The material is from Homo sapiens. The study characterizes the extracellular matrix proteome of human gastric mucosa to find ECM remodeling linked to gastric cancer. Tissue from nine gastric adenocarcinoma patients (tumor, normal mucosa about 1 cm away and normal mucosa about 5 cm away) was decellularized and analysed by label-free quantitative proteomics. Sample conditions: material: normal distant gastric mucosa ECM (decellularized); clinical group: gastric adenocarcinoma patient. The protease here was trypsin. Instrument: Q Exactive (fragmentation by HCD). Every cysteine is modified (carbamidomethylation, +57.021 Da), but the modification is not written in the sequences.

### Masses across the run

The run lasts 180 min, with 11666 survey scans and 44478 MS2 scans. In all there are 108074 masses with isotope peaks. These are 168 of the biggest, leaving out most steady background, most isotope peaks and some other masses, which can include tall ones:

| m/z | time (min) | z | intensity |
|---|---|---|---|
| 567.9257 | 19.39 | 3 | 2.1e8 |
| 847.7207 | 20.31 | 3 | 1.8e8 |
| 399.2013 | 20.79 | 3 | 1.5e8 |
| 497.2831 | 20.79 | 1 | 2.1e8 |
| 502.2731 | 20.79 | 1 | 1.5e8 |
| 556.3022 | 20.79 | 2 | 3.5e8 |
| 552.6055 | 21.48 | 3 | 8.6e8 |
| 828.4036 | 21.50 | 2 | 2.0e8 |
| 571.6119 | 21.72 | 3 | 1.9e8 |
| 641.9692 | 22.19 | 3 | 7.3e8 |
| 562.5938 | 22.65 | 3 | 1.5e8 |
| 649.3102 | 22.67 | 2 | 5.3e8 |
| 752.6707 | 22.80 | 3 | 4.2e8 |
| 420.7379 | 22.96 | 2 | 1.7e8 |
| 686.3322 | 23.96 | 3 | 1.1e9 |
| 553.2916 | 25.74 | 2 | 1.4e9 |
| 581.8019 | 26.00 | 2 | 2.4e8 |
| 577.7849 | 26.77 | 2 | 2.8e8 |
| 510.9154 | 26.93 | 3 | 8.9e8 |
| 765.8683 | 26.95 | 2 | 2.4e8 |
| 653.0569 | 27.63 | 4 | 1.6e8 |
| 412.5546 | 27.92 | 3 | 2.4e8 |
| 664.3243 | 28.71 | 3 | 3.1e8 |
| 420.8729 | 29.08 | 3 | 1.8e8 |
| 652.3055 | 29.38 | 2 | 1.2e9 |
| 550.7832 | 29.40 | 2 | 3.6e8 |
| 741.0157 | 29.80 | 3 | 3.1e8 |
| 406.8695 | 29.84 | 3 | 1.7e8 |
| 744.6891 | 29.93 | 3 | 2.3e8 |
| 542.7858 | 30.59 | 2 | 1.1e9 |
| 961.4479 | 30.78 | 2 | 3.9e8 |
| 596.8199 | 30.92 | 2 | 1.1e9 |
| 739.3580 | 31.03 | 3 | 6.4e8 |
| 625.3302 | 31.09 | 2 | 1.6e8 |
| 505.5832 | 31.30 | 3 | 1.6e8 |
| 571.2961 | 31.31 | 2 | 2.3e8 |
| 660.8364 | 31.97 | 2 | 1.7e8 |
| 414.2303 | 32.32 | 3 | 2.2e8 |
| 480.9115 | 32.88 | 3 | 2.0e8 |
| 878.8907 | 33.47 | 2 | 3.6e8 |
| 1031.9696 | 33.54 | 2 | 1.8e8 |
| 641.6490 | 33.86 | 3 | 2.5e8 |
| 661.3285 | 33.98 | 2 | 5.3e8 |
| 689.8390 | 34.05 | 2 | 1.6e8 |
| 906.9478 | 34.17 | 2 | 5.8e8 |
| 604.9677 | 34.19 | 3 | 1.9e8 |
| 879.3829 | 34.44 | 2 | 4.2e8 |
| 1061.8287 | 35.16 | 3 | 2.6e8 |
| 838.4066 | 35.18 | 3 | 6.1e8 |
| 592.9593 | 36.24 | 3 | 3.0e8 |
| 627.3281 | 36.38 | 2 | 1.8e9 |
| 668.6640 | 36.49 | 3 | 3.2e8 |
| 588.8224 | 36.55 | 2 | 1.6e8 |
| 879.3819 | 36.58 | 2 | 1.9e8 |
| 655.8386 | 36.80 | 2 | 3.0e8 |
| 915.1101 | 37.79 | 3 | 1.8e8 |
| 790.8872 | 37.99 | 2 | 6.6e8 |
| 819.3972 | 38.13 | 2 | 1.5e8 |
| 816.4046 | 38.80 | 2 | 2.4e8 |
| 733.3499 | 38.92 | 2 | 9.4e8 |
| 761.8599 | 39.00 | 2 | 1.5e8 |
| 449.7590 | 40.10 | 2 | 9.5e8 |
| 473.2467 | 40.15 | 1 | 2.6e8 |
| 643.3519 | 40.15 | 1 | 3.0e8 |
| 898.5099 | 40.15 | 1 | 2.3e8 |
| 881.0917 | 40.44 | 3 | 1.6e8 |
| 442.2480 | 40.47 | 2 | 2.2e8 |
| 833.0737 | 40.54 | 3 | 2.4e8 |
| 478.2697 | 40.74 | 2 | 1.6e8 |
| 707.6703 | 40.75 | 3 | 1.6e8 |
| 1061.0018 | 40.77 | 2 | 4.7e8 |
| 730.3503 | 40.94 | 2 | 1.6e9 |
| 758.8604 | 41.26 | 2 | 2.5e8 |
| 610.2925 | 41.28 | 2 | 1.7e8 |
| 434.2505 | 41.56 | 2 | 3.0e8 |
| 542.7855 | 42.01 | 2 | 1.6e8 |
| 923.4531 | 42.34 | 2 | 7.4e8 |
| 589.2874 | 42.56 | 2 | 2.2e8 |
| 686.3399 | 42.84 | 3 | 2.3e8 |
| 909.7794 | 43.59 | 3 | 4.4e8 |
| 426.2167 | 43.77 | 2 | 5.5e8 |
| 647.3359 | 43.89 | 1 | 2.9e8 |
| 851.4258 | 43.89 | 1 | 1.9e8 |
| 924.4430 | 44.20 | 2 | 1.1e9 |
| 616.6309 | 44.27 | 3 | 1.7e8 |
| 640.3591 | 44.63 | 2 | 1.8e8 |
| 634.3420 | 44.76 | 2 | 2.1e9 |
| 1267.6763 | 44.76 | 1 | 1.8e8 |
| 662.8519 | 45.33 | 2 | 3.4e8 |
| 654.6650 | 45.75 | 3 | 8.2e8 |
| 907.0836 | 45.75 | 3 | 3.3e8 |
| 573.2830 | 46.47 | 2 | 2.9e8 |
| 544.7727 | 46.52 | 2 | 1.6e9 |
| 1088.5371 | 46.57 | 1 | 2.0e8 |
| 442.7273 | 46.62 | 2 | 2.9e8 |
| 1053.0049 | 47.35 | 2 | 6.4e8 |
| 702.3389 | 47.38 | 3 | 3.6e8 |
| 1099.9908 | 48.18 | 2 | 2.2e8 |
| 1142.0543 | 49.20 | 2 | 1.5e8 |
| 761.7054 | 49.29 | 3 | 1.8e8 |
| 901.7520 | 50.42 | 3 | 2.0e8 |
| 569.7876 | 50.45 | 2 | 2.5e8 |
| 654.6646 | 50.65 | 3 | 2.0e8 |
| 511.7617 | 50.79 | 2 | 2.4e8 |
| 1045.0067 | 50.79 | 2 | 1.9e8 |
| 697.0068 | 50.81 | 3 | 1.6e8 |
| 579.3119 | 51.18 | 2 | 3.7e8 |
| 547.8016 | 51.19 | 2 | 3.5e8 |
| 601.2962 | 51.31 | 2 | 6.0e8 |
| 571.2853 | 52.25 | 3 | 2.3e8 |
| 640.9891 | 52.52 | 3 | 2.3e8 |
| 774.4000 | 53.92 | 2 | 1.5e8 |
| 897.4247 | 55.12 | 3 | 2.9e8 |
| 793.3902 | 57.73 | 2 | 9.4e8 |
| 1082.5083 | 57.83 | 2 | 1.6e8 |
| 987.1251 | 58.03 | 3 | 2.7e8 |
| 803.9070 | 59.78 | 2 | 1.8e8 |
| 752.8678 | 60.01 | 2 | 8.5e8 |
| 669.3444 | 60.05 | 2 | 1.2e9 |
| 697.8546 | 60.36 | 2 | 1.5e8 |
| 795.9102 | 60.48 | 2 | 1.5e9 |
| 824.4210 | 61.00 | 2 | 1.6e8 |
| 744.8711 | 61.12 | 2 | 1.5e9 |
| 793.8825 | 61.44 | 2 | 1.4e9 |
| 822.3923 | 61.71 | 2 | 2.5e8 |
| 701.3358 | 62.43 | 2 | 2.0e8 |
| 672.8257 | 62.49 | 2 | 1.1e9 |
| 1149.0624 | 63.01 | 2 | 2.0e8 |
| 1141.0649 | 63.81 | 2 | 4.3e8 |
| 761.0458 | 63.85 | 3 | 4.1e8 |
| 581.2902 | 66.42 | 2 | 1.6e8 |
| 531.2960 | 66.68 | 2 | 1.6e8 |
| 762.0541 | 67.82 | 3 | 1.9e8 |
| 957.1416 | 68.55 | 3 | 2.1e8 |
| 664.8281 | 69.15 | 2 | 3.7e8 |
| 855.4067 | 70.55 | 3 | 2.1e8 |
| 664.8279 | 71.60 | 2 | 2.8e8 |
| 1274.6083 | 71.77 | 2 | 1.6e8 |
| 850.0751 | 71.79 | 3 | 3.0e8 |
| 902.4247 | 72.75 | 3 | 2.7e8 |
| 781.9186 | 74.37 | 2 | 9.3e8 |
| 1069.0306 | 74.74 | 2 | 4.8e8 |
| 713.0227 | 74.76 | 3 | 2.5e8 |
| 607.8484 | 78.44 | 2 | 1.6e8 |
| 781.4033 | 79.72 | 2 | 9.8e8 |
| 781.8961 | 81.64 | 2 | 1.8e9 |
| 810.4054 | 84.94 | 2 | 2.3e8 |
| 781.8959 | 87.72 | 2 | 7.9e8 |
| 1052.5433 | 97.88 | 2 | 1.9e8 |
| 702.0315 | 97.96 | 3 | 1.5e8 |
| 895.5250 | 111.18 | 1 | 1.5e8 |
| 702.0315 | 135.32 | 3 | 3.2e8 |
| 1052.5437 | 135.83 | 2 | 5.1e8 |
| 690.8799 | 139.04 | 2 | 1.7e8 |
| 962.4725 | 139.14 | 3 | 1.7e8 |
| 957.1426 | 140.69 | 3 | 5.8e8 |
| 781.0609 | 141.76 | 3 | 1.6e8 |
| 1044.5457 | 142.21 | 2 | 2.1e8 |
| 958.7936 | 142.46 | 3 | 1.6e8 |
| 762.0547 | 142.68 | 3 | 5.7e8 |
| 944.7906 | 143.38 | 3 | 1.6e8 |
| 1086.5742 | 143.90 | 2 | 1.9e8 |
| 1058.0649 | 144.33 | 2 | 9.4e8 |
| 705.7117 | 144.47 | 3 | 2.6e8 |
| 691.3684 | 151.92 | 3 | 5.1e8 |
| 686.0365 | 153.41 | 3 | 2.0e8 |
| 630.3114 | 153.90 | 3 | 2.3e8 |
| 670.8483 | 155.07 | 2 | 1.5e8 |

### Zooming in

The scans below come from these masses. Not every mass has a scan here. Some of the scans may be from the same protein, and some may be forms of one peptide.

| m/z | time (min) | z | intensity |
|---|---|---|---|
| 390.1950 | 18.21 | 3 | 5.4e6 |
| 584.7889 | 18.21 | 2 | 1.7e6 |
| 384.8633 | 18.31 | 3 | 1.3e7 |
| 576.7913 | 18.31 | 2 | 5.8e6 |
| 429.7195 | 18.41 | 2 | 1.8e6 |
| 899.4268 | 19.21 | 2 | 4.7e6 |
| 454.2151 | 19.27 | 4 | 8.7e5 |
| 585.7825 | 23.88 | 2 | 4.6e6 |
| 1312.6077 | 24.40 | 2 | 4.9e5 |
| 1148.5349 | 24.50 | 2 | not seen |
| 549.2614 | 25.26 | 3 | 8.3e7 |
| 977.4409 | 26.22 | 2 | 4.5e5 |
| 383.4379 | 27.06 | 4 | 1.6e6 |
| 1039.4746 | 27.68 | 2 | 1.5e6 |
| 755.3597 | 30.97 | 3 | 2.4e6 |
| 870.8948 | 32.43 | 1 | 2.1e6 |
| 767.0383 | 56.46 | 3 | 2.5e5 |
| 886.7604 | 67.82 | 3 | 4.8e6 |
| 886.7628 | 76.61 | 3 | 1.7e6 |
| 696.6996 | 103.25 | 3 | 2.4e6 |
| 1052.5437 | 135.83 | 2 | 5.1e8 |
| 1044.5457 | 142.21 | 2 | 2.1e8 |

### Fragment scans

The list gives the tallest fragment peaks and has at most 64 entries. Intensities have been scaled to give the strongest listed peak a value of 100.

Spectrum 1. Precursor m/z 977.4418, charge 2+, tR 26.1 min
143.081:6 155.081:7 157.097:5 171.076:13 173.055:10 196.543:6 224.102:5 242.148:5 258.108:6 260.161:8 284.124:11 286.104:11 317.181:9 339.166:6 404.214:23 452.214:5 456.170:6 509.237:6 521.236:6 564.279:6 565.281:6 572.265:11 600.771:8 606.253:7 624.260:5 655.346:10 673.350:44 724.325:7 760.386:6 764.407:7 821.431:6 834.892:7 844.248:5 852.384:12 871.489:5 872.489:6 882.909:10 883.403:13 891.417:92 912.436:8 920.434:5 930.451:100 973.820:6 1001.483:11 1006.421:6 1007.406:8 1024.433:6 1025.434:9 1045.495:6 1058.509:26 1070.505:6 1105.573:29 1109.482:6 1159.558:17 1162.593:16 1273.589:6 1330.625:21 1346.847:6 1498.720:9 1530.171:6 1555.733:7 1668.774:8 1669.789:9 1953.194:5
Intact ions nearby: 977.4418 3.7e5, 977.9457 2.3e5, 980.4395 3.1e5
Labelled peaks: y10 = 930.451, y20^2 = 891.417, y7 = 673.350, y12 = 1058.509, y4 = 404.214, y15 = 1330.625, y13 = 1159.558, int(GP(+15.99)) = 171.076, int(GP(+15.99)P(+15.99)) = 284.124, y11 = 1001.483, b3 = 286.104, y20-17^2 = 882.909, b2 = 173.055, y7-18 = 655.346, y19 isotope = 1669.789, y17 = 1498.720, y3 = 317.181, b12-17 = 1007.406, y2 = 260.161, y10-18 = 912.436, y19 = 1668.774, y19^2 = 834.892, b7-18 = 606.253, int(GP) = 155.081, y18 = 1555.733, b12-18 = 1006.421, a3 = 258.108, b5 = 456.170, y14 = 1273.589, b12 = 1024.433, int(P(+15.99)P(+15.99)GPAG) = 509.237, int(P(+15.99)GPA) = 339.166, y8 = 760.386, int(GP(+15.99)-28) = 143.081, int(P(+15.99)P(+15.99)GPA) = 452.214, y2-18 = 242.148, b7 = 624.260, int(GV) = 157.097
Candidates, best first:
1. DGP(+15.99)P(+15.99)GPAGNTGAP(+15.99)GSP(+15.99)GVSGP(+15.99)K (prob. 0.75)
2. something unlisted (prob. 0.25)
From: Collagen alpha-1(III) chain (COL3A1, P02461), if the peptide is right

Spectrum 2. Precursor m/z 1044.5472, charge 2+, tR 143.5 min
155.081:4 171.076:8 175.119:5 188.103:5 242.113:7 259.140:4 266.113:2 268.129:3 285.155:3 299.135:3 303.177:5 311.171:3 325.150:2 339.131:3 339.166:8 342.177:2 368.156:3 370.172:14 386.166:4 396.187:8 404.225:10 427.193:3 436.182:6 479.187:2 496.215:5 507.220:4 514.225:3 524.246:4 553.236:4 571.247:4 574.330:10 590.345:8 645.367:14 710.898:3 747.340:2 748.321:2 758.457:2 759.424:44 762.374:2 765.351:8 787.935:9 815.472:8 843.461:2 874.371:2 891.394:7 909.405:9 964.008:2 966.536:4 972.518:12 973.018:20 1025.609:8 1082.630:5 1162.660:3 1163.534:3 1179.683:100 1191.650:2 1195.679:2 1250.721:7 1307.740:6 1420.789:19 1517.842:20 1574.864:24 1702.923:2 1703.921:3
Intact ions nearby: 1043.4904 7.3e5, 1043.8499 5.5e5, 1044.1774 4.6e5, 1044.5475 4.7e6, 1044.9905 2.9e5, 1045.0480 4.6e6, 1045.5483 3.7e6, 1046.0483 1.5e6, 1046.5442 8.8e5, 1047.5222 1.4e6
Labelled peaks: y13 = 1179.683, y17^2 = 759.424, y18 = 1574.864, y17 = 1517.842, y22^2 isotope = 973.018, y16 = 1420.789, int(P(+15.99)GAQ) = 370.172, y7 = 645.367, y22^2 = 972.518, y4 = 404.225, y6 = 574.330, b11 = 909.405, y18^2 = 787.935, y13^2 = 590.345, y9 = 815.472, int(QGPP(+15.99)) = 396.187, int(P(+15.99)G) = 171.076, y11 = 1025.609, int(PP(+15.99)GA) = 339.166, int(P(+15.99)GA) = 242.113, b11-18 = 891.394, y14 = 1250.721, y15 = 1307.740, y1 = 175.119, y12 = 1082.630, y3 = 303.177, b6-18 = 496.215, int(GP) = 155.081, b5 = 386.166, b7-18 = 553.236, int(P(+15.99)GAQGP) = 524.246, b7 = 571.247, int(P(+15.99)GAQG) = 427.193, b6 = 514.225, y19 isotope = 1703.921, b5-18 = 368.156, int(GPP(+15.99)) = 268.129, y16^2 = 710.898, y13-17 = 1162.660, y19 = 1702.923, y22-17^2 = 964.008, y8 = 758.457, int(GPP(+15.99)G) = 325.150
Candidates, best first:
1. GSP(+15.99)GAQGPP(+15.99)GAPGPLGIAGITGAR (prob. 0.30)
2. something unlisted (prob. 0.70)
From: Collagen alpha-1(III) chain (COL3A1, P02461), if the peptide is right

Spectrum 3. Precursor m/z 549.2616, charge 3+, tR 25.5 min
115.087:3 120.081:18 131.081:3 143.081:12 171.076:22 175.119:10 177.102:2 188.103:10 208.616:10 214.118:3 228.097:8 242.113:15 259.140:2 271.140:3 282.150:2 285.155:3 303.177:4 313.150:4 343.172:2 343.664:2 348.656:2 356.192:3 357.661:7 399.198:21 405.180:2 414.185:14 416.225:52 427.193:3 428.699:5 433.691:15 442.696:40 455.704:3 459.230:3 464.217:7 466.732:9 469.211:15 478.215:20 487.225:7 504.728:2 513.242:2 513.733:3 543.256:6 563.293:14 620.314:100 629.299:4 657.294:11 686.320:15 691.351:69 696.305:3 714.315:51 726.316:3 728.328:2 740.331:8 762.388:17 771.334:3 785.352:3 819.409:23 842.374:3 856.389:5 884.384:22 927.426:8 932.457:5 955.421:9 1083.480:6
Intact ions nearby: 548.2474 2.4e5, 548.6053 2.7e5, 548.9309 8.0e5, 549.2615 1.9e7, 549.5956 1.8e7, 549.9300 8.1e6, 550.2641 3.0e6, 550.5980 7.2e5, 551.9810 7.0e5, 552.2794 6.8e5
Labelled peaks: y6 = 620.314, y7 = 691.351, y4 = 416.225, b8 = 714.315, b10^2 = 442.696, y9 = 819.409, b10 = 884.384, int(P(+15.99)G) = 171.076, y4-17 = 399.198, b11^2 = 478.215, Imm-F = 120.081, y8 = 762.388, int(P(+15.99)GA) = 242.113, a8 = 686.320, b10-18^2 = 433.691, b5-18 = 469.211, b9^2 = 414.185, y5 = 563.293, int(AA) = 143.081, b7 = 657.294, y4^2 = 208.616, y1 = 175.119, b11 = 955.421, y10^2 = 466.732, int(P(+15.99)GG) = 228.097, a11 = 927.426, b5 = 487.225, b8^2 = 357.661, b13 = 1083.480, precursor-18^3 = 543.256, a10 = 856.389, y10 = 932.457, y3 = 303.177, int(P(+15.99)GAA) = 313.150, a7 = 629.299, b12^2 = 513.733, b8-18 = 696.305, a5 = 459.230, int(AA-28) = 115.087, b9-18^2 = 405.180, y5^2 = 282.150, b3 = 343.172, b8-18^2 = 348.656, b12-18^2 = 504.728
Candidates, best first:
1. GERGSP(+15.99)GGP(+15.99)GAAGFP(+15.99)GAR (prob. 0.75)
2. something unlisted (prob. 0.25)
From: Collagen alpha-1(III) chain (COL3A1, P02461), if the peptide is right

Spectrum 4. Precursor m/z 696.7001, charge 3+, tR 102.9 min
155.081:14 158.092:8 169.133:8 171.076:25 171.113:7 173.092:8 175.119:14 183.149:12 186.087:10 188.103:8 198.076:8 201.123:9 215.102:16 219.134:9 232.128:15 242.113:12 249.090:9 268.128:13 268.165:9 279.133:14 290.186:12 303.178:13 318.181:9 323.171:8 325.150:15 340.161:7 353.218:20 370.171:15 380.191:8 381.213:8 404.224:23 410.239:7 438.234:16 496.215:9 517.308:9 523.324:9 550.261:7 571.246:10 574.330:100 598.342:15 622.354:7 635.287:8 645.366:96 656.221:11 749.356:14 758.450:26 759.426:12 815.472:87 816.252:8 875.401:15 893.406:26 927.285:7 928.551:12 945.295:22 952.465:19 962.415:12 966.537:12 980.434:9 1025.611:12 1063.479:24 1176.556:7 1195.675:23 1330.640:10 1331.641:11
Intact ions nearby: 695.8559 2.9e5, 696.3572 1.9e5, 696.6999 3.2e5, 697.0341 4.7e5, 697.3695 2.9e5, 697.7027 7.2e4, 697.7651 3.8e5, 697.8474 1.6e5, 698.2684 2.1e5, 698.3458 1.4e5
Labelled peaks: y6 = 574.330, y7 = 645.366, y9 = 815.472, b11 = 893.406, y8 = 758.450, int(P(+15.99)G) = 171.076, b13 = 1063.479, y4 = 404.224, y13 = 1195.675, int(P(+15.99)GPLG) = 438.234, y13^2 = 598.342, int(P(+15.99)GAQ) = 370.171, b11-18 = 875.401, y1 = 175.119, int(GP) = 155.081, y3 = 303.178, int(P(+15.99)GP) = 268.128, y10 = 928.551, int(P(+15.99)GA) = 242.113, y11 = 1025.611, y17^2 = 759.426, b16 isotope = 1331.641, int(QG) = 186.087, b7 = 571.246, b16 = 1330.640, int(GPL) = 268.165, y5 = 517.308, b6-18 = 496.215, int(P(+15.99)GPL) = 381.213, int(PPGA) = 323.171, int(QGPP) = 380.191, y1-17 = 158.092, int(LG) = 171.113
Candidates, best first:
1. GSP(+15.99)GAQGPPGAP(+15.99)GPLGIAGITGAR (prob. 0.35)
2. something unlisted (prob. 0.65)
From: Collagen alpha-1(III) chain (COL3A1, P02461), if the peptide is right

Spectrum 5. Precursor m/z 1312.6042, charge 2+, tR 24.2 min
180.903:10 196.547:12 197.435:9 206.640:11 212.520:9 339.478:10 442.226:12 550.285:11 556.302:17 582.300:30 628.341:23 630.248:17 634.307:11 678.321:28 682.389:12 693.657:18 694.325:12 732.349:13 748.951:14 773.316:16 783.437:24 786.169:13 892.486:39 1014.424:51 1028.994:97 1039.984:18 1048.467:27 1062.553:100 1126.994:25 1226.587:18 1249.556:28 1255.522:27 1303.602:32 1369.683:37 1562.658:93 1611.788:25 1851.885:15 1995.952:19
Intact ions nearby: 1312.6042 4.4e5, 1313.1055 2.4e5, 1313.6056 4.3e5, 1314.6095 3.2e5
Labelled peaks: y12 = 1062.553, b17 = 1562.658, b11 = 1014.424, y10 = 892.486, y15 = 1369.683, precursor-18^2 = 1303.602, b14 = 1255.522, b25^2 = 1126.994, y23 = 1995.952, y27^2 = 1226.587, b8 = 773.316, y21 = 1851.885, y8 = 682.389
Candidates, best first:
1. GDRGENGSP(+15.99)GAP(+15.99)GAP(+15.99)GHP(+15.99)GPP(+15.99)GPVGPAGK (prob. 0.35)
2. something unlisted (prob. 0.65)
From: Collagen alpha-1(III) chain (COL3A1, P02461), if the peptide is right

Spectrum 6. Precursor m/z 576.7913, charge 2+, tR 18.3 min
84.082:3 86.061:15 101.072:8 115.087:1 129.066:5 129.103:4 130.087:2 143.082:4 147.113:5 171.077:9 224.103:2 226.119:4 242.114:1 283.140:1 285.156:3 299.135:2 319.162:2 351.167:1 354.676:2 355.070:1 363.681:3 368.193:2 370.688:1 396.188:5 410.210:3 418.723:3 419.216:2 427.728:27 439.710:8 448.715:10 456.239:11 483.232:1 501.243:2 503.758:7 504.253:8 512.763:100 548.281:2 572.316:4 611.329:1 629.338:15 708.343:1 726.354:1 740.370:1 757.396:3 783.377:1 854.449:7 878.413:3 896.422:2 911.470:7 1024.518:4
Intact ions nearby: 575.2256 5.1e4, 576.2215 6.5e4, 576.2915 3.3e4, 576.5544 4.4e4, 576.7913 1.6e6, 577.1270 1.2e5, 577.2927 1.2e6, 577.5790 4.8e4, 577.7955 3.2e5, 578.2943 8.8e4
Labelled peaks: y10^2 = 512.763, y8^2 = 427.728, y6 = 629.338, y9^2 = 456.239, int(P(+15.99)G) = 171.077, a2 = 101.072, y10-17^2 = 504.253, y8 = 854.449, y10-18^2 = 503.758, y9 = 911.470, b5 = 396.188, b2 = 129.066, y1 = 147.113, int(PQ) = 226.119, y5 = 572.316, int(P(+15.99)G-28) = 143.082, y10 = 1024.518, y1-18 = 129.103, Imm-K-17 = 84.082, y8-18^2 = 418.723, y7 = 757.396, a5 = 368.193, y8-17^2 = 419.216, y1-17 = 130.087, b3-18 = 224.103, y11^2 = 548.281, b4 = 299.135, y3 = 319.162, y6-18 = 611.329, y7-17^2 = 370.688, b3 = 242.114, int(GPQ) = 283.140, y7-17 = 740.370
Candidates, best first:
1. GAP(+15.99)GPQGPRGDK (prob. 0.90)
From: Collagen alpha-1(III) chain (COL3A1, P02461)

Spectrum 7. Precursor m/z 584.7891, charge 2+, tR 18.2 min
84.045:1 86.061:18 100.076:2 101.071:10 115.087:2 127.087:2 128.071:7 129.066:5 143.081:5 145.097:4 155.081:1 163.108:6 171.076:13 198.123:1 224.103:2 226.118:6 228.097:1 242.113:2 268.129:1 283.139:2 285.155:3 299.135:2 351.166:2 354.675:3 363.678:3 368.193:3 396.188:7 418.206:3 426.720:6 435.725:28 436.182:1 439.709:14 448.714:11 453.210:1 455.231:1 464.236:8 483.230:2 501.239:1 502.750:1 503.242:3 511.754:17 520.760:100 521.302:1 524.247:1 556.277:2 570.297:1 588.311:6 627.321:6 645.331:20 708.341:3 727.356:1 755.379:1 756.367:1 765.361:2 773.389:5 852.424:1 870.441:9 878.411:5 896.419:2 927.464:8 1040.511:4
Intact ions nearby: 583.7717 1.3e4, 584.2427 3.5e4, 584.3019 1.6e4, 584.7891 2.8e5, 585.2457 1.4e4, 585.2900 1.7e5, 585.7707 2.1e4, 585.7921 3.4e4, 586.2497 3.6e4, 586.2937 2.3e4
Compared with scan 6, the neutral mass is about 16.00 Da heavier. Recurring here: that scan's b2, b3, b4 and b5. Shifted by that mass, divided by the ion's charge: scan 6's y5 to 588.311, y6 to 645.331, y7 to 773.389, y8 to 870.441, y8^2 to 435.725.
Labelled peaks: y10^2 = 520.760, y8^2 = 435.725, y6 = 645.331, y10-18^2 = 511.754, int(P(+15.99)G) = 171.076, a2 = 101.071, y8 = 870.441, y9^2 = 464.236, y9 = 927.464, b5 = 396.188, y8-18^2 = 426.720, int(PQ) = 226.118, y6-18 = 627.321, y5 = 588.311, b2 = 129.066, int(P(+15.99)G-28) = 143.081, y7 = 773.389, y10 = 1040.511, a5 = 368.193, int(GPQ) = 283.139, b4 = 299.135, int(GP-28) = 127.087, y11^2 = 556.277, b3 = 242.113, b3-18 = 224.103, int(GP) = 155.081, y9-18^2 = 455.231, y5-18 = 570.297, b6 = 524.247, int(PQ-28) = 198.123, y7-18 = 755.379, int(P(+15.99)GP) = 268.129, y7-17 = 756.367, int(P(+15.99)GPQG) = 453.210, Imm-Q-17 = 84.045, y8-18 = 852.424
Candidates, best first:
1. GAP(+15.99)GPQGP(+15.99)RGDK (prob. 0.75)
2. something unlisted (prob. 0.25)
From: Collagen alpha-1(III) chain (COL3A1, P02461), if the peptide is right

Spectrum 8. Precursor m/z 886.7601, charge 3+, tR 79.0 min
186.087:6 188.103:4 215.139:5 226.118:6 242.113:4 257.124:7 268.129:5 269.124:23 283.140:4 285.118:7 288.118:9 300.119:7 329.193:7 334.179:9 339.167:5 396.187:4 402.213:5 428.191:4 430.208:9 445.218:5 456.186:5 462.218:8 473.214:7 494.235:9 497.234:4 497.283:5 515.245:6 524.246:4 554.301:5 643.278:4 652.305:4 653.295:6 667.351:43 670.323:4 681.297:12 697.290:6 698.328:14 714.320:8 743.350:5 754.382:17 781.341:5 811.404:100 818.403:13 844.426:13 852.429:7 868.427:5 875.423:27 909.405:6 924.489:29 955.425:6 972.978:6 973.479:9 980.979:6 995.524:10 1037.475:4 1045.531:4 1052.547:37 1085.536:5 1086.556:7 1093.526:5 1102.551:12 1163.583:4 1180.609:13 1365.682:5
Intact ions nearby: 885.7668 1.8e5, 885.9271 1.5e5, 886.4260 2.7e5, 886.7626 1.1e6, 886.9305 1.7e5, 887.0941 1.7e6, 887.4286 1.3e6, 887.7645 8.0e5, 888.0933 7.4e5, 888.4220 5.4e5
Labelled peaks: y9 = 811.404, y7 = 667.351, y12 = 1052.547, y10 = 924.489, int(PGN) = 269.124, y8 = 754.382, y13 = 1180.609, y11 = 995.524, y22^2 isotope = 973.479, y7^2 = 334.179, b8 = 714.320, y19^2 = 852.429, int(GNP(+15.99)) = 285.118, y3 = 329.193, b5 = 473.214, int(QQ) = 257.124, b8-17 = 697.290, y22^2 = 972.978, int(GQ) = 186.087, b11 = 955.425, int(GAP) = 226.118, a5 = 445.218, b5-17 = 456.186, y6 = 554.301, y15 = 1365.682, y25^2 = 1093.526, y5 = 497.283, int(P(+15.99)GP) = 268.129, int(P(+15.99)GAP) = 339.167, int(P(+15.99)GAPG) = 396.187, int(P(+15.99)GPAGQ) = 524.246, int(GAPG) = 283.140, b7 = 643.278, y13-17 = 1163.583, int(P(+15.99)GA) = 242.113
Candidates, best first:
1. GFPGNP(+15.99)GAPGSP(+15.99)GPAGQQGAIGSP(+15.99)GPAGPR (prob. 0.45)
2. GFPGNPGAP(+15.99)GSP(+15.99)GPAGQQGAIGSP(+15.99)GPAGPR (prob. 0.10)
3. GFPGNP(+15.99)GAP(+15.99)GSPGPAGQQGAIGSP(+15.99)GPAGPR (prob. 0.10)
4. something unlisted (prob. 0.35)
The site of the modification is ambiguous.
From: Collagen alpha-1(III) chain (COL3A1, P02461), if the peptide is right

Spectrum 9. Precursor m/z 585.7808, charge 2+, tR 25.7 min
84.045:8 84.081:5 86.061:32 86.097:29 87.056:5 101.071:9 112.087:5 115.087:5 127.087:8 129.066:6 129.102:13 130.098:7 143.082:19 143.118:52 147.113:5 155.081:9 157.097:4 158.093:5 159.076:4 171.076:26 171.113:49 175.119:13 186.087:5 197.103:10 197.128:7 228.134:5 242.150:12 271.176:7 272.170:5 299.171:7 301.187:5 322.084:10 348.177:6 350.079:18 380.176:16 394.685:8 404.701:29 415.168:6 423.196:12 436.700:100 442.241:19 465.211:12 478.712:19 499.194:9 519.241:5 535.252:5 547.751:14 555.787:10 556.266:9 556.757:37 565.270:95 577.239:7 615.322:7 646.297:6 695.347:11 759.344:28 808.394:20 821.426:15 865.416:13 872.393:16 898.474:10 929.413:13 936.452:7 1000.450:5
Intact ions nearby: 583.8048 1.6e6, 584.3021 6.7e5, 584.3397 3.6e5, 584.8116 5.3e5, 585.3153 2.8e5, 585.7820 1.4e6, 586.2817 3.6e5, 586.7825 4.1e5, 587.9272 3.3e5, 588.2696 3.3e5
Labelled peaks: y8^2 = 436.700, a2 = 143.118, b2 = 171.113, Imm-L/I = 86.097, y8-64^2 = 404.701, y7 = 759.344, y8-64 = 808.394, y4 = 442.241, y7^2 = 380.176, y8 = 872.393, y1 = 175.119, y9 = 929.413, y9-64 = 865.416, y9^2 = 465.211, b3 = 242.150, y7-64 = 695.347, b4 = 299.171, a4 = 271.176, y10-64 = 936.452, y6 = 646.297, y7-64^2 = 348.177, int(M(+15.99)P(+15.99)GP) = 415.168, y1-17 = 158.093, Imm-R-17 = 112.087, y10 = 1000.450, y2 = 272.170
Candidates, best first:
1. GLAGP(+15.99)P(+15.99)GM(+15.99)P(+15.99)GPR (prob. 0.75)
2. something unlisted (prob. 0.25)
From: Collagen alpha-1(III) chain (COL3A1, P02461), if the peptide is right

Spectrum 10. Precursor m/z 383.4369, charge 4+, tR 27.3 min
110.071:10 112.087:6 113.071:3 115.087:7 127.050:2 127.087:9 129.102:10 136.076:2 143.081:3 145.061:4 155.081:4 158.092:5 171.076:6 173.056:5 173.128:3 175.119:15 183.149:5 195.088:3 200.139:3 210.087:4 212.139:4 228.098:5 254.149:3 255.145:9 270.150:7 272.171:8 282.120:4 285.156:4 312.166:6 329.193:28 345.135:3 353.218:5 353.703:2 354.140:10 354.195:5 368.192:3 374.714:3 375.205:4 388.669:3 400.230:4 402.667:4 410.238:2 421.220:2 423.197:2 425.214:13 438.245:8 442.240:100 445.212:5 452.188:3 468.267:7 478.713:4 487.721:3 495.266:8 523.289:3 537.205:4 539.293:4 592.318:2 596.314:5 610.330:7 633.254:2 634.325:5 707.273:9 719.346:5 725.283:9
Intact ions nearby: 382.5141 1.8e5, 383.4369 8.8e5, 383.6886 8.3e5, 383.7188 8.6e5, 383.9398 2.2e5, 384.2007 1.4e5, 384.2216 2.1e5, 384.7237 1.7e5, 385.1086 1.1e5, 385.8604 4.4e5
Labelled peaks: y4 = 442.240, y3 = 329.193, y1 = 175.119, y4-17 = 425.214, b8-18^2 = 354.140, Imm-H = 110.071, b8 = 725.283, int(GP-28) = 127.087, y2-17 = 255.145, b8-18 = 707.273, y2 = 272.171, y5^2 = 270.150, Imm-R-17 = 112.087, int(P(+15.99)G) = 171.076, y3-17 = 312.166, y6 = 596.314, b2 = 173.056, y1-17 = 158.092, a2 = 145.061, int(GP) = 155.081, y5 = 539.293, int(SGH) = 282.120, b9-18^2 = 402.667, b6-18 = 537.205, b11-18^2 = 487.721, int(P(+15.99)G-28) = 143.081, int(GH) = 195.088
Candidates, best first:
1. DGTSGHP(+15.99)GPIGPP(+15.99)GPR (prob. 0.70)
2. something unlisted (prob. 0.30)
From: Collagen alpha-1(III) chain (COL3A1, P02461), if the peptide is right

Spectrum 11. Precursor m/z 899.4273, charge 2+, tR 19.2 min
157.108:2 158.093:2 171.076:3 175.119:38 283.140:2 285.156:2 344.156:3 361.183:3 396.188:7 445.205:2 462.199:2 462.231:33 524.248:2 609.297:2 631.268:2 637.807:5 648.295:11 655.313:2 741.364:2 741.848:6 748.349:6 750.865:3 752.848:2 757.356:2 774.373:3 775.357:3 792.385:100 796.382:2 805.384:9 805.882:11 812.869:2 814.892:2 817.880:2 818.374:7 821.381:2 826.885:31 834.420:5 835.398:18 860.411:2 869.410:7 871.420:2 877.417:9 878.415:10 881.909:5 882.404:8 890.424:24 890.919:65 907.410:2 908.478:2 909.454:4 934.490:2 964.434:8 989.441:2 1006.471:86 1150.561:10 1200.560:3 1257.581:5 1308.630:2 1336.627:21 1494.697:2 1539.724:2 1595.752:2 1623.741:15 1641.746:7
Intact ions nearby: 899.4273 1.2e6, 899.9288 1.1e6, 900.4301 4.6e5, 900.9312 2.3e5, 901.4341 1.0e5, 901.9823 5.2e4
Labelled peaks: none
Candidates, best first: unknown

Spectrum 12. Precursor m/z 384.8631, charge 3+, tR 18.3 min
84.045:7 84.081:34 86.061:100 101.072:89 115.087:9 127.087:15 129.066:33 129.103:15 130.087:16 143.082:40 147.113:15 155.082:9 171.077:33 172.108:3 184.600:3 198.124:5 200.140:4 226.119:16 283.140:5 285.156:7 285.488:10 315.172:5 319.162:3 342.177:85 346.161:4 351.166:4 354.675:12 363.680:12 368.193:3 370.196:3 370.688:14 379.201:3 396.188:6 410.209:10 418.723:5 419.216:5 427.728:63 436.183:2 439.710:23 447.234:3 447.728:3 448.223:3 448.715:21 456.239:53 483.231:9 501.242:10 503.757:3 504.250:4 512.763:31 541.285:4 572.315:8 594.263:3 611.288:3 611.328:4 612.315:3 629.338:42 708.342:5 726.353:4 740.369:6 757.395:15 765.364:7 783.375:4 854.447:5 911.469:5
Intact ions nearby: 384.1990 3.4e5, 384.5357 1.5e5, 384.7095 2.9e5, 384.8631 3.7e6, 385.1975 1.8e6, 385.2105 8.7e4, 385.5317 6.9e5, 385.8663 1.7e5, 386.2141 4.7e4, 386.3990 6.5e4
Same neutral mass as scan 6, at another charge and at about the same time. Recurring here: that scan's y5, y6, y7, y8, y8^2, y9, y9^2 and y10^2.
Labelled peaks: a2 = 101.072, y10^3 = 342.177, y8^2 = 427.728, y9^2 = 456.239, y6 = 629.338, int(P(+15.99)G-28) = 143.082, Imm-K-17 = 84.081, b2 = 129.066, int(P(+15.99)G) = 171.077, y10^2 = 512.763, int(PQ) = 226.119, y1-17 = 130.087, y1 = 147.113, y7 = 757.395, y1-18 = 129.103, int(GP-28) = 127.087, y7-17^2 = 370.688, int(GP) = 155.082, y5 = 572.315, Imm-Q-17 = 84.045, y7-17 = 740.369, b5 = 396.188, y8-18^2 = 418.723, y8 = 854.447, y6^2 = 315.172, y8-17^2 = 419.216, int(PQ-28) = 198.124, y9 = 911.469, int(GPQ) = 283.140, y6-18 = 611.328, y10-17^2 = 504.250, y7^2 = 379.201, y6-17 = 612.315, y7-18^2 = 370.196, a5 = 368.193, y9-17^2 = 447.728, y9-18^2 = 447.234, y3 = 319.162, y10-18^2 = 503.757
Candidates, best first:
1. GAP(+15.99)GPQGPRGDK (prob. 0.90)
From: Collagen alpha-1(III) chain (COL3A1, P02461)

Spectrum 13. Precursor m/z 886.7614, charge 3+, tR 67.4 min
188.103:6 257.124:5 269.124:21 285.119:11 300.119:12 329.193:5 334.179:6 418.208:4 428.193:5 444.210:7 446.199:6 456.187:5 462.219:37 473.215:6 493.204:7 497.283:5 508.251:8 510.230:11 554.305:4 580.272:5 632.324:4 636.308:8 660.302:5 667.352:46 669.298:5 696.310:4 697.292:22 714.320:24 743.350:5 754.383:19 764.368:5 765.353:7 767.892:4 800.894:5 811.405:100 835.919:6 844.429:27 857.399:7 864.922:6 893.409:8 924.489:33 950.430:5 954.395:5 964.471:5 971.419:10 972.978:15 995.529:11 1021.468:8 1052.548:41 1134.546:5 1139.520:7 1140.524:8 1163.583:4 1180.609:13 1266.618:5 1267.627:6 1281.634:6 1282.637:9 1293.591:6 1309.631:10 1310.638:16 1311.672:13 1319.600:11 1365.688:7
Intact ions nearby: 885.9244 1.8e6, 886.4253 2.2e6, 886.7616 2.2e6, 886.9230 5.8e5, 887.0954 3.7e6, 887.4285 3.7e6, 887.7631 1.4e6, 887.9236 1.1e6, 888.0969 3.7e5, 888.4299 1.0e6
Labelled peaks: y9 = 811.405, y7 = 667.352, y12 = 1052.548, y10 = 924.489, y19^2 = 844.429, b8 = 714.320, b8-17 = 697.292, int(PGN) = 269.124, y8 = 754.383, y22^2 = 972.978, y13 = 1180.609, int(PGNP(+15.99)GA) = 510.230, int(GNP(+15.99)) = 285.119, y11 = 995.529, b11 = 971.419, int(PGPAGQ) = 508.251, y15 = 1365.688, y19-17^2 = 835.919, b5 = 473.215, b15 = 1293.591, y7^2 = 334.179, int(QQ) = 257.124, b5-17 = 456.187, y3 = 329.193, y5 = 497.283, y22-17^2 = 964.471, b11-17 = 954.395, y13-17 = 1163.583, b8-18 = 696.310, y6 = 554.305
Candidates, best first:
1. GFPGNP(+15.99)GAP(+15.99)GSPGPAGQQGAIGSP(+15.99)GPAGPR (prob. 0.40)
2. something unlisted (prob. 0.60)
From: Collagen alpha-1(III) chain (COL3A1, P02461), if the peptide is right

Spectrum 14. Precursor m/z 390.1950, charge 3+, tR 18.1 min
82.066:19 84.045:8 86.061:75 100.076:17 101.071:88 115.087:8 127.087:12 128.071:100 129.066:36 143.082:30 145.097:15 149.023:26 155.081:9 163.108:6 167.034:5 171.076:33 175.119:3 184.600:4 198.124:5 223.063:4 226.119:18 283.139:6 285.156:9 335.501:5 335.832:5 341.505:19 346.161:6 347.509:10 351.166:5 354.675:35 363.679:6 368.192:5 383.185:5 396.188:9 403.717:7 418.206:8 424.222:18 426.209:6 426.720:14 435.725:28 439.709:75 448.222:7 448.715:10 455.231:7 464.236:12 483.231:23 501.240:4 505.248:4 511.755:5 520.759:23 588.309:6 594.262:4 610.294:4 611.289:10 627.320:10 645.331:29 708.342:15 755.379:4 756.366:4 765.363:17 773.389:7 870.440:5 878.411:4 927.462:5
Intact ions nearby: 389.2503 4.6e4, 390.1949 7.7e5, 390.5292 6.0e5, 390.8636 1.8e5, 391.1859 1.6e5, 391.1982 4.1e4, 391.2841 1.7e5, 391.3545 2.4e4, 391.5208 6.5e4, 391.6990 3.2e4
Relative to scan 6, this peptide measures about 16.00 Da heavier. Shared peaks include scan 6's b2 and b5. Shifted by that mass, divided by the ion's charge: that scan's y5 to 588.309, y6 to 645.331, y7 to 773.389, y8 to 870.440, y8^2 to 435.725.
Labelled peaks: a2 = 101.071, b2 = 129.066, y6 = 645.331, y8^2 = 435.725, y10^2 = 520.759, y8-18^2 = 426.720, y9^2 = 464.236, y10^3 = 347.509, y6-18 = 627.320, b5 = 396.188, Imm-Q-17 = 84.045, y7 = 773.389, y9-18^2 = 455.231, y5 = 588.309, int(GPQ) = 283.139, y8 = 870.440, y10-18^2 = 511.755, y9 = 927.462, a5 = 368.192, y7-17 = 756.366, y7-18 = 755.379
Candidates, best first:
1. GAP(+15.99)GPQGP(+15.99)RGDK (prob. 0.75)
2. something unlisted (prob. 0.25)
From: Collagen alpha-1(III) chain (COL3A1, P02461), if the peptide is right

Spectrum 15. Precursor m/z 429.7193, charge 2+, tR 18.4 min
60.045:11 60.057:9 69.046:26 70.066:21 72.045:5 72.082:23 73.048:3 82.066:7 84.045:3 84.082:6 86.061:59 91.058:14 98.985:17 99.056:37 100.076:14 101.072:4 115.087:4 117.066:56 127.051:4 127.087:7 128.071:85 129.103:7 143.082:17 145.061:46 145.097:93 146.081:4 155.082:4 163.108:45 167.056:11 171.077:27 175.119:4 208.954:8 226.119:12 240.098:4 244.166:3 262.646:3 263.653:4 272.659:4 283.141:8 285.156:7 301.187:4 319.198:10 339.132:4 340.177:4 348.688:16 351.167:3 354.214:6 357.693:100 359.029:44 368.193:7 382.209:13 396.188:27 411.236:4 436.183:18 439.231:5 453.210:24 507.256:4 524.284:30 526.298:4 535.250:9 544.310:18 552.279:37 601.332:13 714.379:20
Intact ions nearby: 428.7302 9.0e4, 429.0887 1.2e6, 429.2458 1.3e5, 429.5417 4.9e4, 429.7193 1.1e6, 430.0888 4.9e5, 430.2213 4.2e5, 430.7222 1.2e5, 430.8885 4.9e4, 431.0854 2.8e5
Labelled peaks: none
Candidates, best first: no peptide assigned

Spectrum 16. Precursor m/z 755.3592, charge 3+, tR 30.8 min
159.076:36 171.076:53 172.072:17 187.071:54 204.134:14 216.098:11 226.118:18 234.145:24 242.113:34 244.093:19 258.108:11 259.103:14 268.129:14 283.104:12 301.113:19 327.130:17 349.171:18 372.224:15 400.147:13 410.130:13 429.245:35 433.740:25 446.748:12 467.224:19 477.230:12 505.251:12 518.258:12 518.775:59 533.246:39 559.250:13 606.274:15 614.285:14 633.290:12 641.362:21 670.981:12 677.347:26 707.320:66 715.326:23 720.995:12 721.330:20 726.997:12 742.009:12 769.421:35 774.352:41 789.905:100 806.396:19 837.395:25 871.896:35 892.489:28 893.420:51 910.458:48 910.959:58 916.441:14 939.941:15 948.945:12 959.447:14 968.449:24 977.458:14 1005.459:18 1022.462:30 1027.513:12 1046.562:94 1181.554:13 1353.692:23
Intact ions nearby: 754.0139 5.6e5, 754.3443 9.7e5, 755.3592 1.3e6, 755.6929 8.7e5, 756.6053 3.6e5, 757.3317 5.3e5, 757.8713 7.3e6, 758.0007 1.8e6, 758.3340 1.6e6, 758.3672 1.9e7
Labelled peaks: y18^2 = 789.905, y12 = 1046.562, y21^2 isotope = 910.959, b2 = 187.071, y21^2 = 910.458, int(PGAP(+15.99)GH) = 533.246, a2 = 159.076, y5 = 429.245, int(P(+15.99)GA) = 242.113, b24-17^2 = 1022.462, y10 = 892.489, y15^2 = 677.347, y15 = 1353.692, y7 = 641.362, int(P(+15.99)GAPGA) = 467.224, b3 = 301.113, int(GAP) = 226.118, y4 = 372.224, int(PGP(+15.99)) = 268.129, int(NGS) = 259.103, y2 = 204.134, y10^2 = 446.748, b3-18 = 283.104, int(GSP(+15.99)) = 258.108
Candidates, best first:
1. GENGSP(+15.99)GAPGAP(+15.99)GHPGPPGP(+15.99)VGPAGK (prob. 0.20)
2. GENGSP(+15.99)GAPGAP(+15.99)GHPGPP(+15.99)GPVGPAGK (prob. 0.15)
3. something unlisted (prob. 0.65)
The site of the modification is ambiguous.
From: Collagen alpha-1(III) chain (COL3A1, P02461), if the peptide is right

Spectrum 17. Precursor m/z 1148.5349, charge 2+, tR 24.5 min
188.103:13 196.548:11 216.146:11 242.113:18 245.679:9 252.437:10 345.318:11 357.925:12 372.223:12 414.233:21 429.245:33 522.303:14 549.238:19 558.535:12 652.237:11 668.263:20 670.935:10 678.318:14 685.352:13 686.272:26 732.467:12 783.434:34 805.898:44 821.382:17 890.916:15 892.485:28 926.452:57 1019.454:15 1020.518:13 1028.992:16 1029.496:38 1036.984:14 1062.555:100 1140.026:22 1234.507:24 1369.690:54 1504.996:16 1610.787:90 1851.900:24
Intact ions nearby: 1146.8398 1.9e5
Labelled peaks: y12 = 1062.555, y18 = 1610.787, y21^2 = 926.452, y15 = 1369.690, y18^2 = 805.898, y5 = 429.245, y10 = 892.485, b8 = 686.272, y21 = 1851.900, b14 = 1234.507, precursor-17^2 = 1140.026, b8-18 = 668.263, int(P(+15.99)GAP(+15.99)GH) = 549.238, int(P(+15.99)GA) = 242.113, y15^2 = 685.352, y4 = 372.223
Candidates, best first:
1. GENGSP(+15.99)GAP(+15.99)GAP(+15.99)GHP(+15.99)GPP(+15.99)GPVGPAGK (prob. 0.35)
2. something unlisted (prob. 0.65)
From: Collagen alpha-1(III) chain (COL3A1, P02461), if the peptide is right

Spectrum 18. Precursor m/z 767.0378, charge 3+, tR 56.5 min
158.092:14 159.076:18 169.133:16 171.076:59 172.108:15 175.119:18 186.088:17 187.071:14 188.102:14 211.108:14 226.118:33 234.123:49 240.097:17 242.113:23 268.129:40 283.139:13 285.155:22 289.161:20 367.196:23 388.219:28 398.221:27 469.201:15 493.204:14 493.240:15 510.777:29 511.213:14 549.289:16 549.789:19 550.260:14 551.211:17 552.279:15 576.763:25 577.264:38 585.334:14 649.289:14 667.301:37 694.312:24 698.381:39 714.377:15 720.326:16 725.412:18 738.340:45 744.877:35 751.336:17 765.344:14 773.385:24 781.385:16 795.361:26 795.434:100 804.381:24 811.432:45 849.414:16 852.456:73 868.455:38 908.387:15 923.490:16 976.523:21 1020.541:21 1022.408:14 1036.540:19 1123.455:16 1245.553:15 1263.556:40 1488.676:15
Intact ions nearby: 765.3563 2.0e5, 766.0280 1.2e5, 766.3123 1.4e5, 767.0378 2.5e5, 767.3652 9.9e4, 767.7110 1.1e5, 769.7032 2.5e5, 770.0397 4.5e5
Labelled peaks: y8 = 795.434, y9 = 852.456, b9 = 738.340, int(GPP(+15.99)) = 268.129, b16 = 1263.556, y7 = 698.381, b8 = 667.301, int(AGP) = 226.118, y8^2 = 398.221, b10 = 795.361, int(PP(+15.99)GV) = 367.196, int(GP(+15.99)A) = 242.113, int(QGV) = 285.155, y11 = 1036.540, a2 = 159.076, y18^2 = 781.385, b9-18 = 720.326, y10 = 923.490, int(P(+15.99)GPQGV) = 552.279, int(PP(+15.99)GGSG) = 469.201, b16-18 = 1245.553, int(PP(+15.99)GPQ) = 493.240, b6 = 511.213, b6-18 = 493.204, int(PP(+15.99)GPQG) = 550.260, b2 = 187.071, b8-18 = 649.289, y6 = 585.334, int(GPQ) = 283.139
Candidates, best first:
1. GEGGPP(+15.99)GVAGPP(+15.99)GGSGP(+15.99)AGPP(+15.99)GPQGVK (prob. 0.20)
2. GEGGPP(+15.99)GVAGP(+15.99)P(+15.99)GGSGPAGPP(+15.99)GPQGVK (prob. 0.15)
3. something unlisted (prob. 0.65)
The site of the modification is ambiguous.
From: Collagen alpha-1(III) chain (COL3A1, P02461), if the peptide is right

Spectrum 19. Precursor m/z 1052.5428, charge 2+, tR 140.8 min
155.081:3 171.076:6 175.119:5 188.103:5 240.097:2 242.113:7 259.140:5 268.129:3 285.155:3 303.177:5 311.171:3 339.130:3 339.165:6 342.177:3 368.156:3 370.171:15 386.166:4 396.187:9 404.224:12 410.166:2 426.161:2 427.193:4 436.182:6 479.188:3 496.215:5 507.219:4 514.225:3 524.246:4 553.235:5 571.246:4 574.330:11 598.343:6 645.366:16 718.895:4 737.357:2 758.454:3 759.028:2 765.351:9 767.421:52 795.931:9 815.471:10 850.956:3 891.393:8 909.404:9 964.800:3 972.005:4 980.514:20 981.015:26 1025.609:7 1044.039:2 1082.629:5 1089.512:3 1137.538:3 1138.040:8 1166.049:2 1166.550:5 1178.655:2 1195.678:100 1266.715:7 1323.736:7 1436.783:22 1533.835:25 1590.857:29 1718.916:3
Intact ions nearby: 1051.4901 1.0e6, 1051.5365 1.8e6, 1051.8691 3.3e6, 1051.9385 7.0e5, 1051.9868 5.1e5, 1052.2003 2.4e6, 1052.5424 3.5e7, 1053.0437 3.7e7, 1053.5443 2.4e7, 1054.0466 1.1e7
Labelled peaks: y13 = 1195.678, y17^2 = 767.421, y18 = 1590.857, y22^2 isotope = 981.015, y17 = 1533.835, y16 = 1436.783, y22^2 = 980.514, y7 = 645.366, int(P(+15.99)GAQ) = 370.171, y4 = 404.224, y6 = 574.330, y9 = 815.471, y18^2 = 795.931, b11 = 909.404, int(QGPP(+15.99)) = 396.187, b11-18 = 891.393, int(P(+15.99)GA) = 242.113, y11 = 1025.609, y14 = 1266.715, y15 = 1323.736, int(PP(+15.99)GA) = 339.165, int(P(+15.99)G) = 171.076, y13^2 = 598.343, b6-18 = 496.215, b7-18 = 553.235, y1 = 175.119, y3 = 303.177, y12 = 1082.629, b5 = 386.166, int(P(+15.99)GAQG) = 427.193, int(P(+15.99)GAQGP) = 524.246, b7 = 571.246, y16^2 = 718.895, y22-17^2 = 972.005, int(GP) = 155.081, b5-18 = 368.156, b6 = 514.225, y19-18^2 = 850.956, y19 = 1718.916, int(GPP(+15.99)) = 268.129, y8 = 758.454, y13-17 = 1178.655, b3-18 = 240.097
Candidates, best first:
1. GSP(+15.99)GAQGPP(+15.99)GAP(+15.99)GPLGIAGITGAR (prob. 0.70)
2. something unlisted (prob. 0.30)
From: Collagen alpha-1(III) chain (COL3A1, P02461), if the peptide is right

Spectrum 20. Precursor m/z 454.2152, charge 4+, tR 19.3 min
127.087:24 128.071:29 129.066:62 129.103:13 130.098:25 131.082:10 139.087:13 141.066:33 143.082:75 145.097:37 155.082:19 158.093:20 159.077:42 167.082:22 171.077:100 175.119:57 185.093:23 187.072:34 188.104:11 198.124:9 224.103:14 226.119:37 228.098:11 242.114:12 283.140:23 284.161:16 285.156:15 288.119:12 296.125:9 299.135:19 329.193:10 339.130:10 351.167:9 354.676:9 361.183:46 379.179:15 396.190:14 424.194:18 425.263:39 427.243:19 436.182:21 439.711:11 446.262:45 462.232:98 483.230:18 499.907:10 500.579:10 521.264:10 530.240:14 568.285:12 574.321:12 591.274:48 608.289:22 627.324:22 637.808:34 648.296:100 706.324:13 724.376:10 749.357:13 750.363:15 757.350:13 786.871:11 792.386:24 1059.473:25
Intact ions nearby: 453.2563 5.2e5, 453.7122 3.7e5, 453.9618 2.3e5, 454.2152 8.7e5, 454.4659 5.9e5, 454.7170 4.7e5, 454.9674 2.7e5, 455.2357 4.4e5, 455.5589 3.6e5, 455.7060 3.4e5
Against scan 6, this peptide measures about 661.26 Da heavier. The peaks in common include scan 6's b2, b3 and b4. Shifted by that mass, divided by the ion's charge: that scan's y9^2 to 786.871 (y15^2 here).
Labelled peaks: y6 = 648.296, y4 = 462.232, b2 = 129.066, y1 = 175.119, y5 = 591.274, y3 = 361.183, y12^2 = 637.808, int(P(+15.99)RGDKG) = 627.324, y1-17 = 158.093, b4 = 299.135, b3-18 = 224.103, y14-18^2 = 749.357, int(P(+15.99)QGP(+15.99)R) = 568.285, b3 = 242.114, int(GET) = 288.119, y15^2 = 786.871
Candidates, best first:
1. GAP(+15.99)GP(+15.99)QGP(+15.99)RGDKGETGER (prob. 0.75)
2. something unlisted (prob. 0.25)
From: Collagen alpha-1(III) chain (COL3A1, P02461), if the peptide is right

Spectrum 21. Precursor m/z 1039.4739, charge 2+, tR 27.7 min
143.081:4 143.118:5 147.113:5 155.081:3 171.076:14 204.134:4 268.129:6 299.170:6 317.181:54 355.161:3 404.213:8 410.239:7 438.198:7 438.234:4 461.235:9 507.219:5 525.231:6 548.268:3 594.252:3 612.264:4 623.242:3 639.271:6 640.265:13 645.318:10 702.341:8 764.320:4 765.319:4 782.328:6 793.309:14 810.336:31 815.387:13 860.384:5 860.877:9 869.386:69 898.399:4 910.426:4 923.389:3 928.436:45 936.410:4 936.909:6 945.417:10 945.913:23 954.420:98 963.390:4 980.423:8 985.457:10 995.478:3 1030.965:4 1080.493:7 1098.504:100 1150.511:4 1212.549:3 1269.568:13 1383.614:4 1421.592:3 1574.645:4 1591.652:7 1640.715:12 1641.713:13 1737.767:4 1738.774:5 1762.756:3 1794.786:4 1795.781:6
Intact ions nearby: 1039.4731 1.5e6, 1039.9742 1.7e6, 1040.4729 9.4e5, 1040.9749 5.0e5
Labelled peaks: y12 = 1098.504, y21^2 = 954.420, y19^2 = 869.386, y3 = 317.181, y10 = 928.436, y21-17^2 = 945.913, int(P(+15.99)G) = 171.076, y14 = 1269.568, y18 isotope = 1641.713, y9 = 815.387, y18 = 1640.715, y21-18^2 = 945.417, y7 = 645.318, y11 = 985.457, y5 = 461.235, y19-17^2 = 860.877, y4 = 404.213, y8 = 702.341, y12-18 = 1080.493, int(P(+15.99)GPP(+15.99)G) = 438.198, a5 = 410.239, int(P(+15.99)GPP(+15.99)GS) = 525.231, int(P(+15.99)GP) = 268.129, y20 isotope = 1795.781, y3-18 = 299.170, y19 isotope = 1738.774, y19-18^2 = 860.384, y1 = 147.113, a2 = 143.118, y2 = 204.134, y15 = 1383.614, y20 = 1794.786, b5 = 438.234, int(P(+15.99)G-28) = 143.081, y10-18 = 910.426, y19 = 1737.767, precursor-17^2 = 1030.965, b13 = 1150.511, y6 = 548.268, y13 = 1212.549, int(GP) = 155.081, int(PP(+15.99)GS) = 355.161
Candidates, best first:
1. GLP(+15.99)GPP(+15.99)GSNGNP(+15.99)GP(+15.99)P(+15.99)GPSGSP(+15.99)GK (prob. 0.75)
2. something unlisted (prob. 0.25)
From: Collagen alpha-1(III) chain (COL3A1, P02461), if the peptide is right

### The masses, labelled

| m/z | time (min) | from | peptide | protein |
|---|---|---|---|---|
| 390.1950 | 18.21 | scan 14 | GAP(+15.99)GPQGP(+15.99)RGDK (uncertain) | COL3A1, if the peptide is right |
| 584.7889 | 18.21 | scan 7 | GAP(+15.99)GPQGP(+15.99)RGDK (uncertain) | COL3A1, if the peptide is right |
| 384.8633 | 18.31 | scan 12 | GAP(+15.99)GPQGPRGDK | COL3A1 |
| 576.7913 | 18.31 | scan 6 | GAP(+15.99)GPQGPRGDK | COL3A1 |
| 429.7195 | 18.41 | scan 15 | unassigned | - |
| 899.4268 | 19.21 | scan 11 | unassigned | - |
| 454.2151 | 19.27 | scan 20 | GAP(+15.99)GP(+15.99)QGP(+15.99)RGDKGETGER (uncertain) | COL3A1, if the peptide is right |
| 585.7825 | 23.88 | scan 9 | GLAGP(+15.99)P(+15.99)GM(+15.99)P(+15.99)GPR (uncertain) | COL3A1, if the peptide is right |
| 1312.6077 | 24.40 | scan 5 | GDRGENGSP(+15.99)GAP(+15.99)GAP(+15.99)GHP(+15.99)GPP(+15.99)GPVGPAGK (only a guess) | COL3A1, if the peptide is right |
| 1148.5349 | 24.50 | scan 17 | GENGSP(+15.99)GAP(+15.99)GAP(+15.99)GHP(+15.99)GPP(+15.99)GPVGPAGK (only a guess) | COL3A1, if the peptide is right |
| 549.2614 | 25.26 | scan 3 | GERGSP(+15.99)GGP(+15.99)GAAGFP(+15.99)GAR (uncertain) | COL3A1, if the peptide is right |
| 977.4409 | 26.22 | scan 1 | DGP(+15.99)P(+15.99)GPAGNTGAP(+15.99)GSP(+15.99)GVSGP(+15.99)K (uncertain) | COL3A1, if the peptide is right |
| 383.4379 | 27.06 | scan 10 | DGTSGHP(+15.99)GPIGPP(+15.99)GPR (uncertain) | COL3A1, if the peptide is right |
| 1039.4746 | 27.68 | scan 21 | GLP(+15.99)GPP(+15.99)GSNGNP(+15.99)GP(+15.99)P(+15.99)GPSGSP(+15.99)GK (uncertain) | COL3A1, if the peptide is right |
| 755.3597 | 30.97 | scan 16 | GENGSP(+15.99)GAPGAP(+15.99)GHPGPPGP(+15.99)VGPAGK (only a guess) | COL3A1, if the peptide is right |
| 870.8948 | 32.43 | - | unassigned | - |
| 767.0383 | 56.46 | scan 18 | GEGGPP(+15.99)GVAGPP(+15.99)GGSGP(+15.99)AGPP(+15.99)GPQGVK (only a guess) | COL3A1, if the peptide is right |
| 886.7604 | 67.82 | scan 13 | GFPGNP(+15.99)GAP(+15.99)GSPGPAGQQGAIGSP(+15.99)GPAGPR (only a guess) | COL3A1, if the peptide is right |
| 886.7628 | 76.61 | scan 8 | GFPGNP(+15.99)GAPGSP(+15.99)GPAGQQGAIGSP(+15.99)GPAGPR (only a guess) | COL3A1, if the peptide is right |
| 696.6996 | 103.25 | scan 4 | GSP(+15.99)GAQGPPGAP(+15.99)GPLGIAGITGAR (only a guess) | COL3A1, if the peptide is right |
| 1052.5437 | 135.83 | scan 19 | GSP(+15.99)GAQGPP(+15.99)GAP(+15.99)GPLGIAGITGAR (uncertain) | COL3A1, if the peptide is right |
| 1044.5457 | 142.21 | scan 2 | GSP(+15.99)GAQGPP(+15.99)GAPGPLGIAGITGAR (only a guess) | COL3A1, if the peptide is right |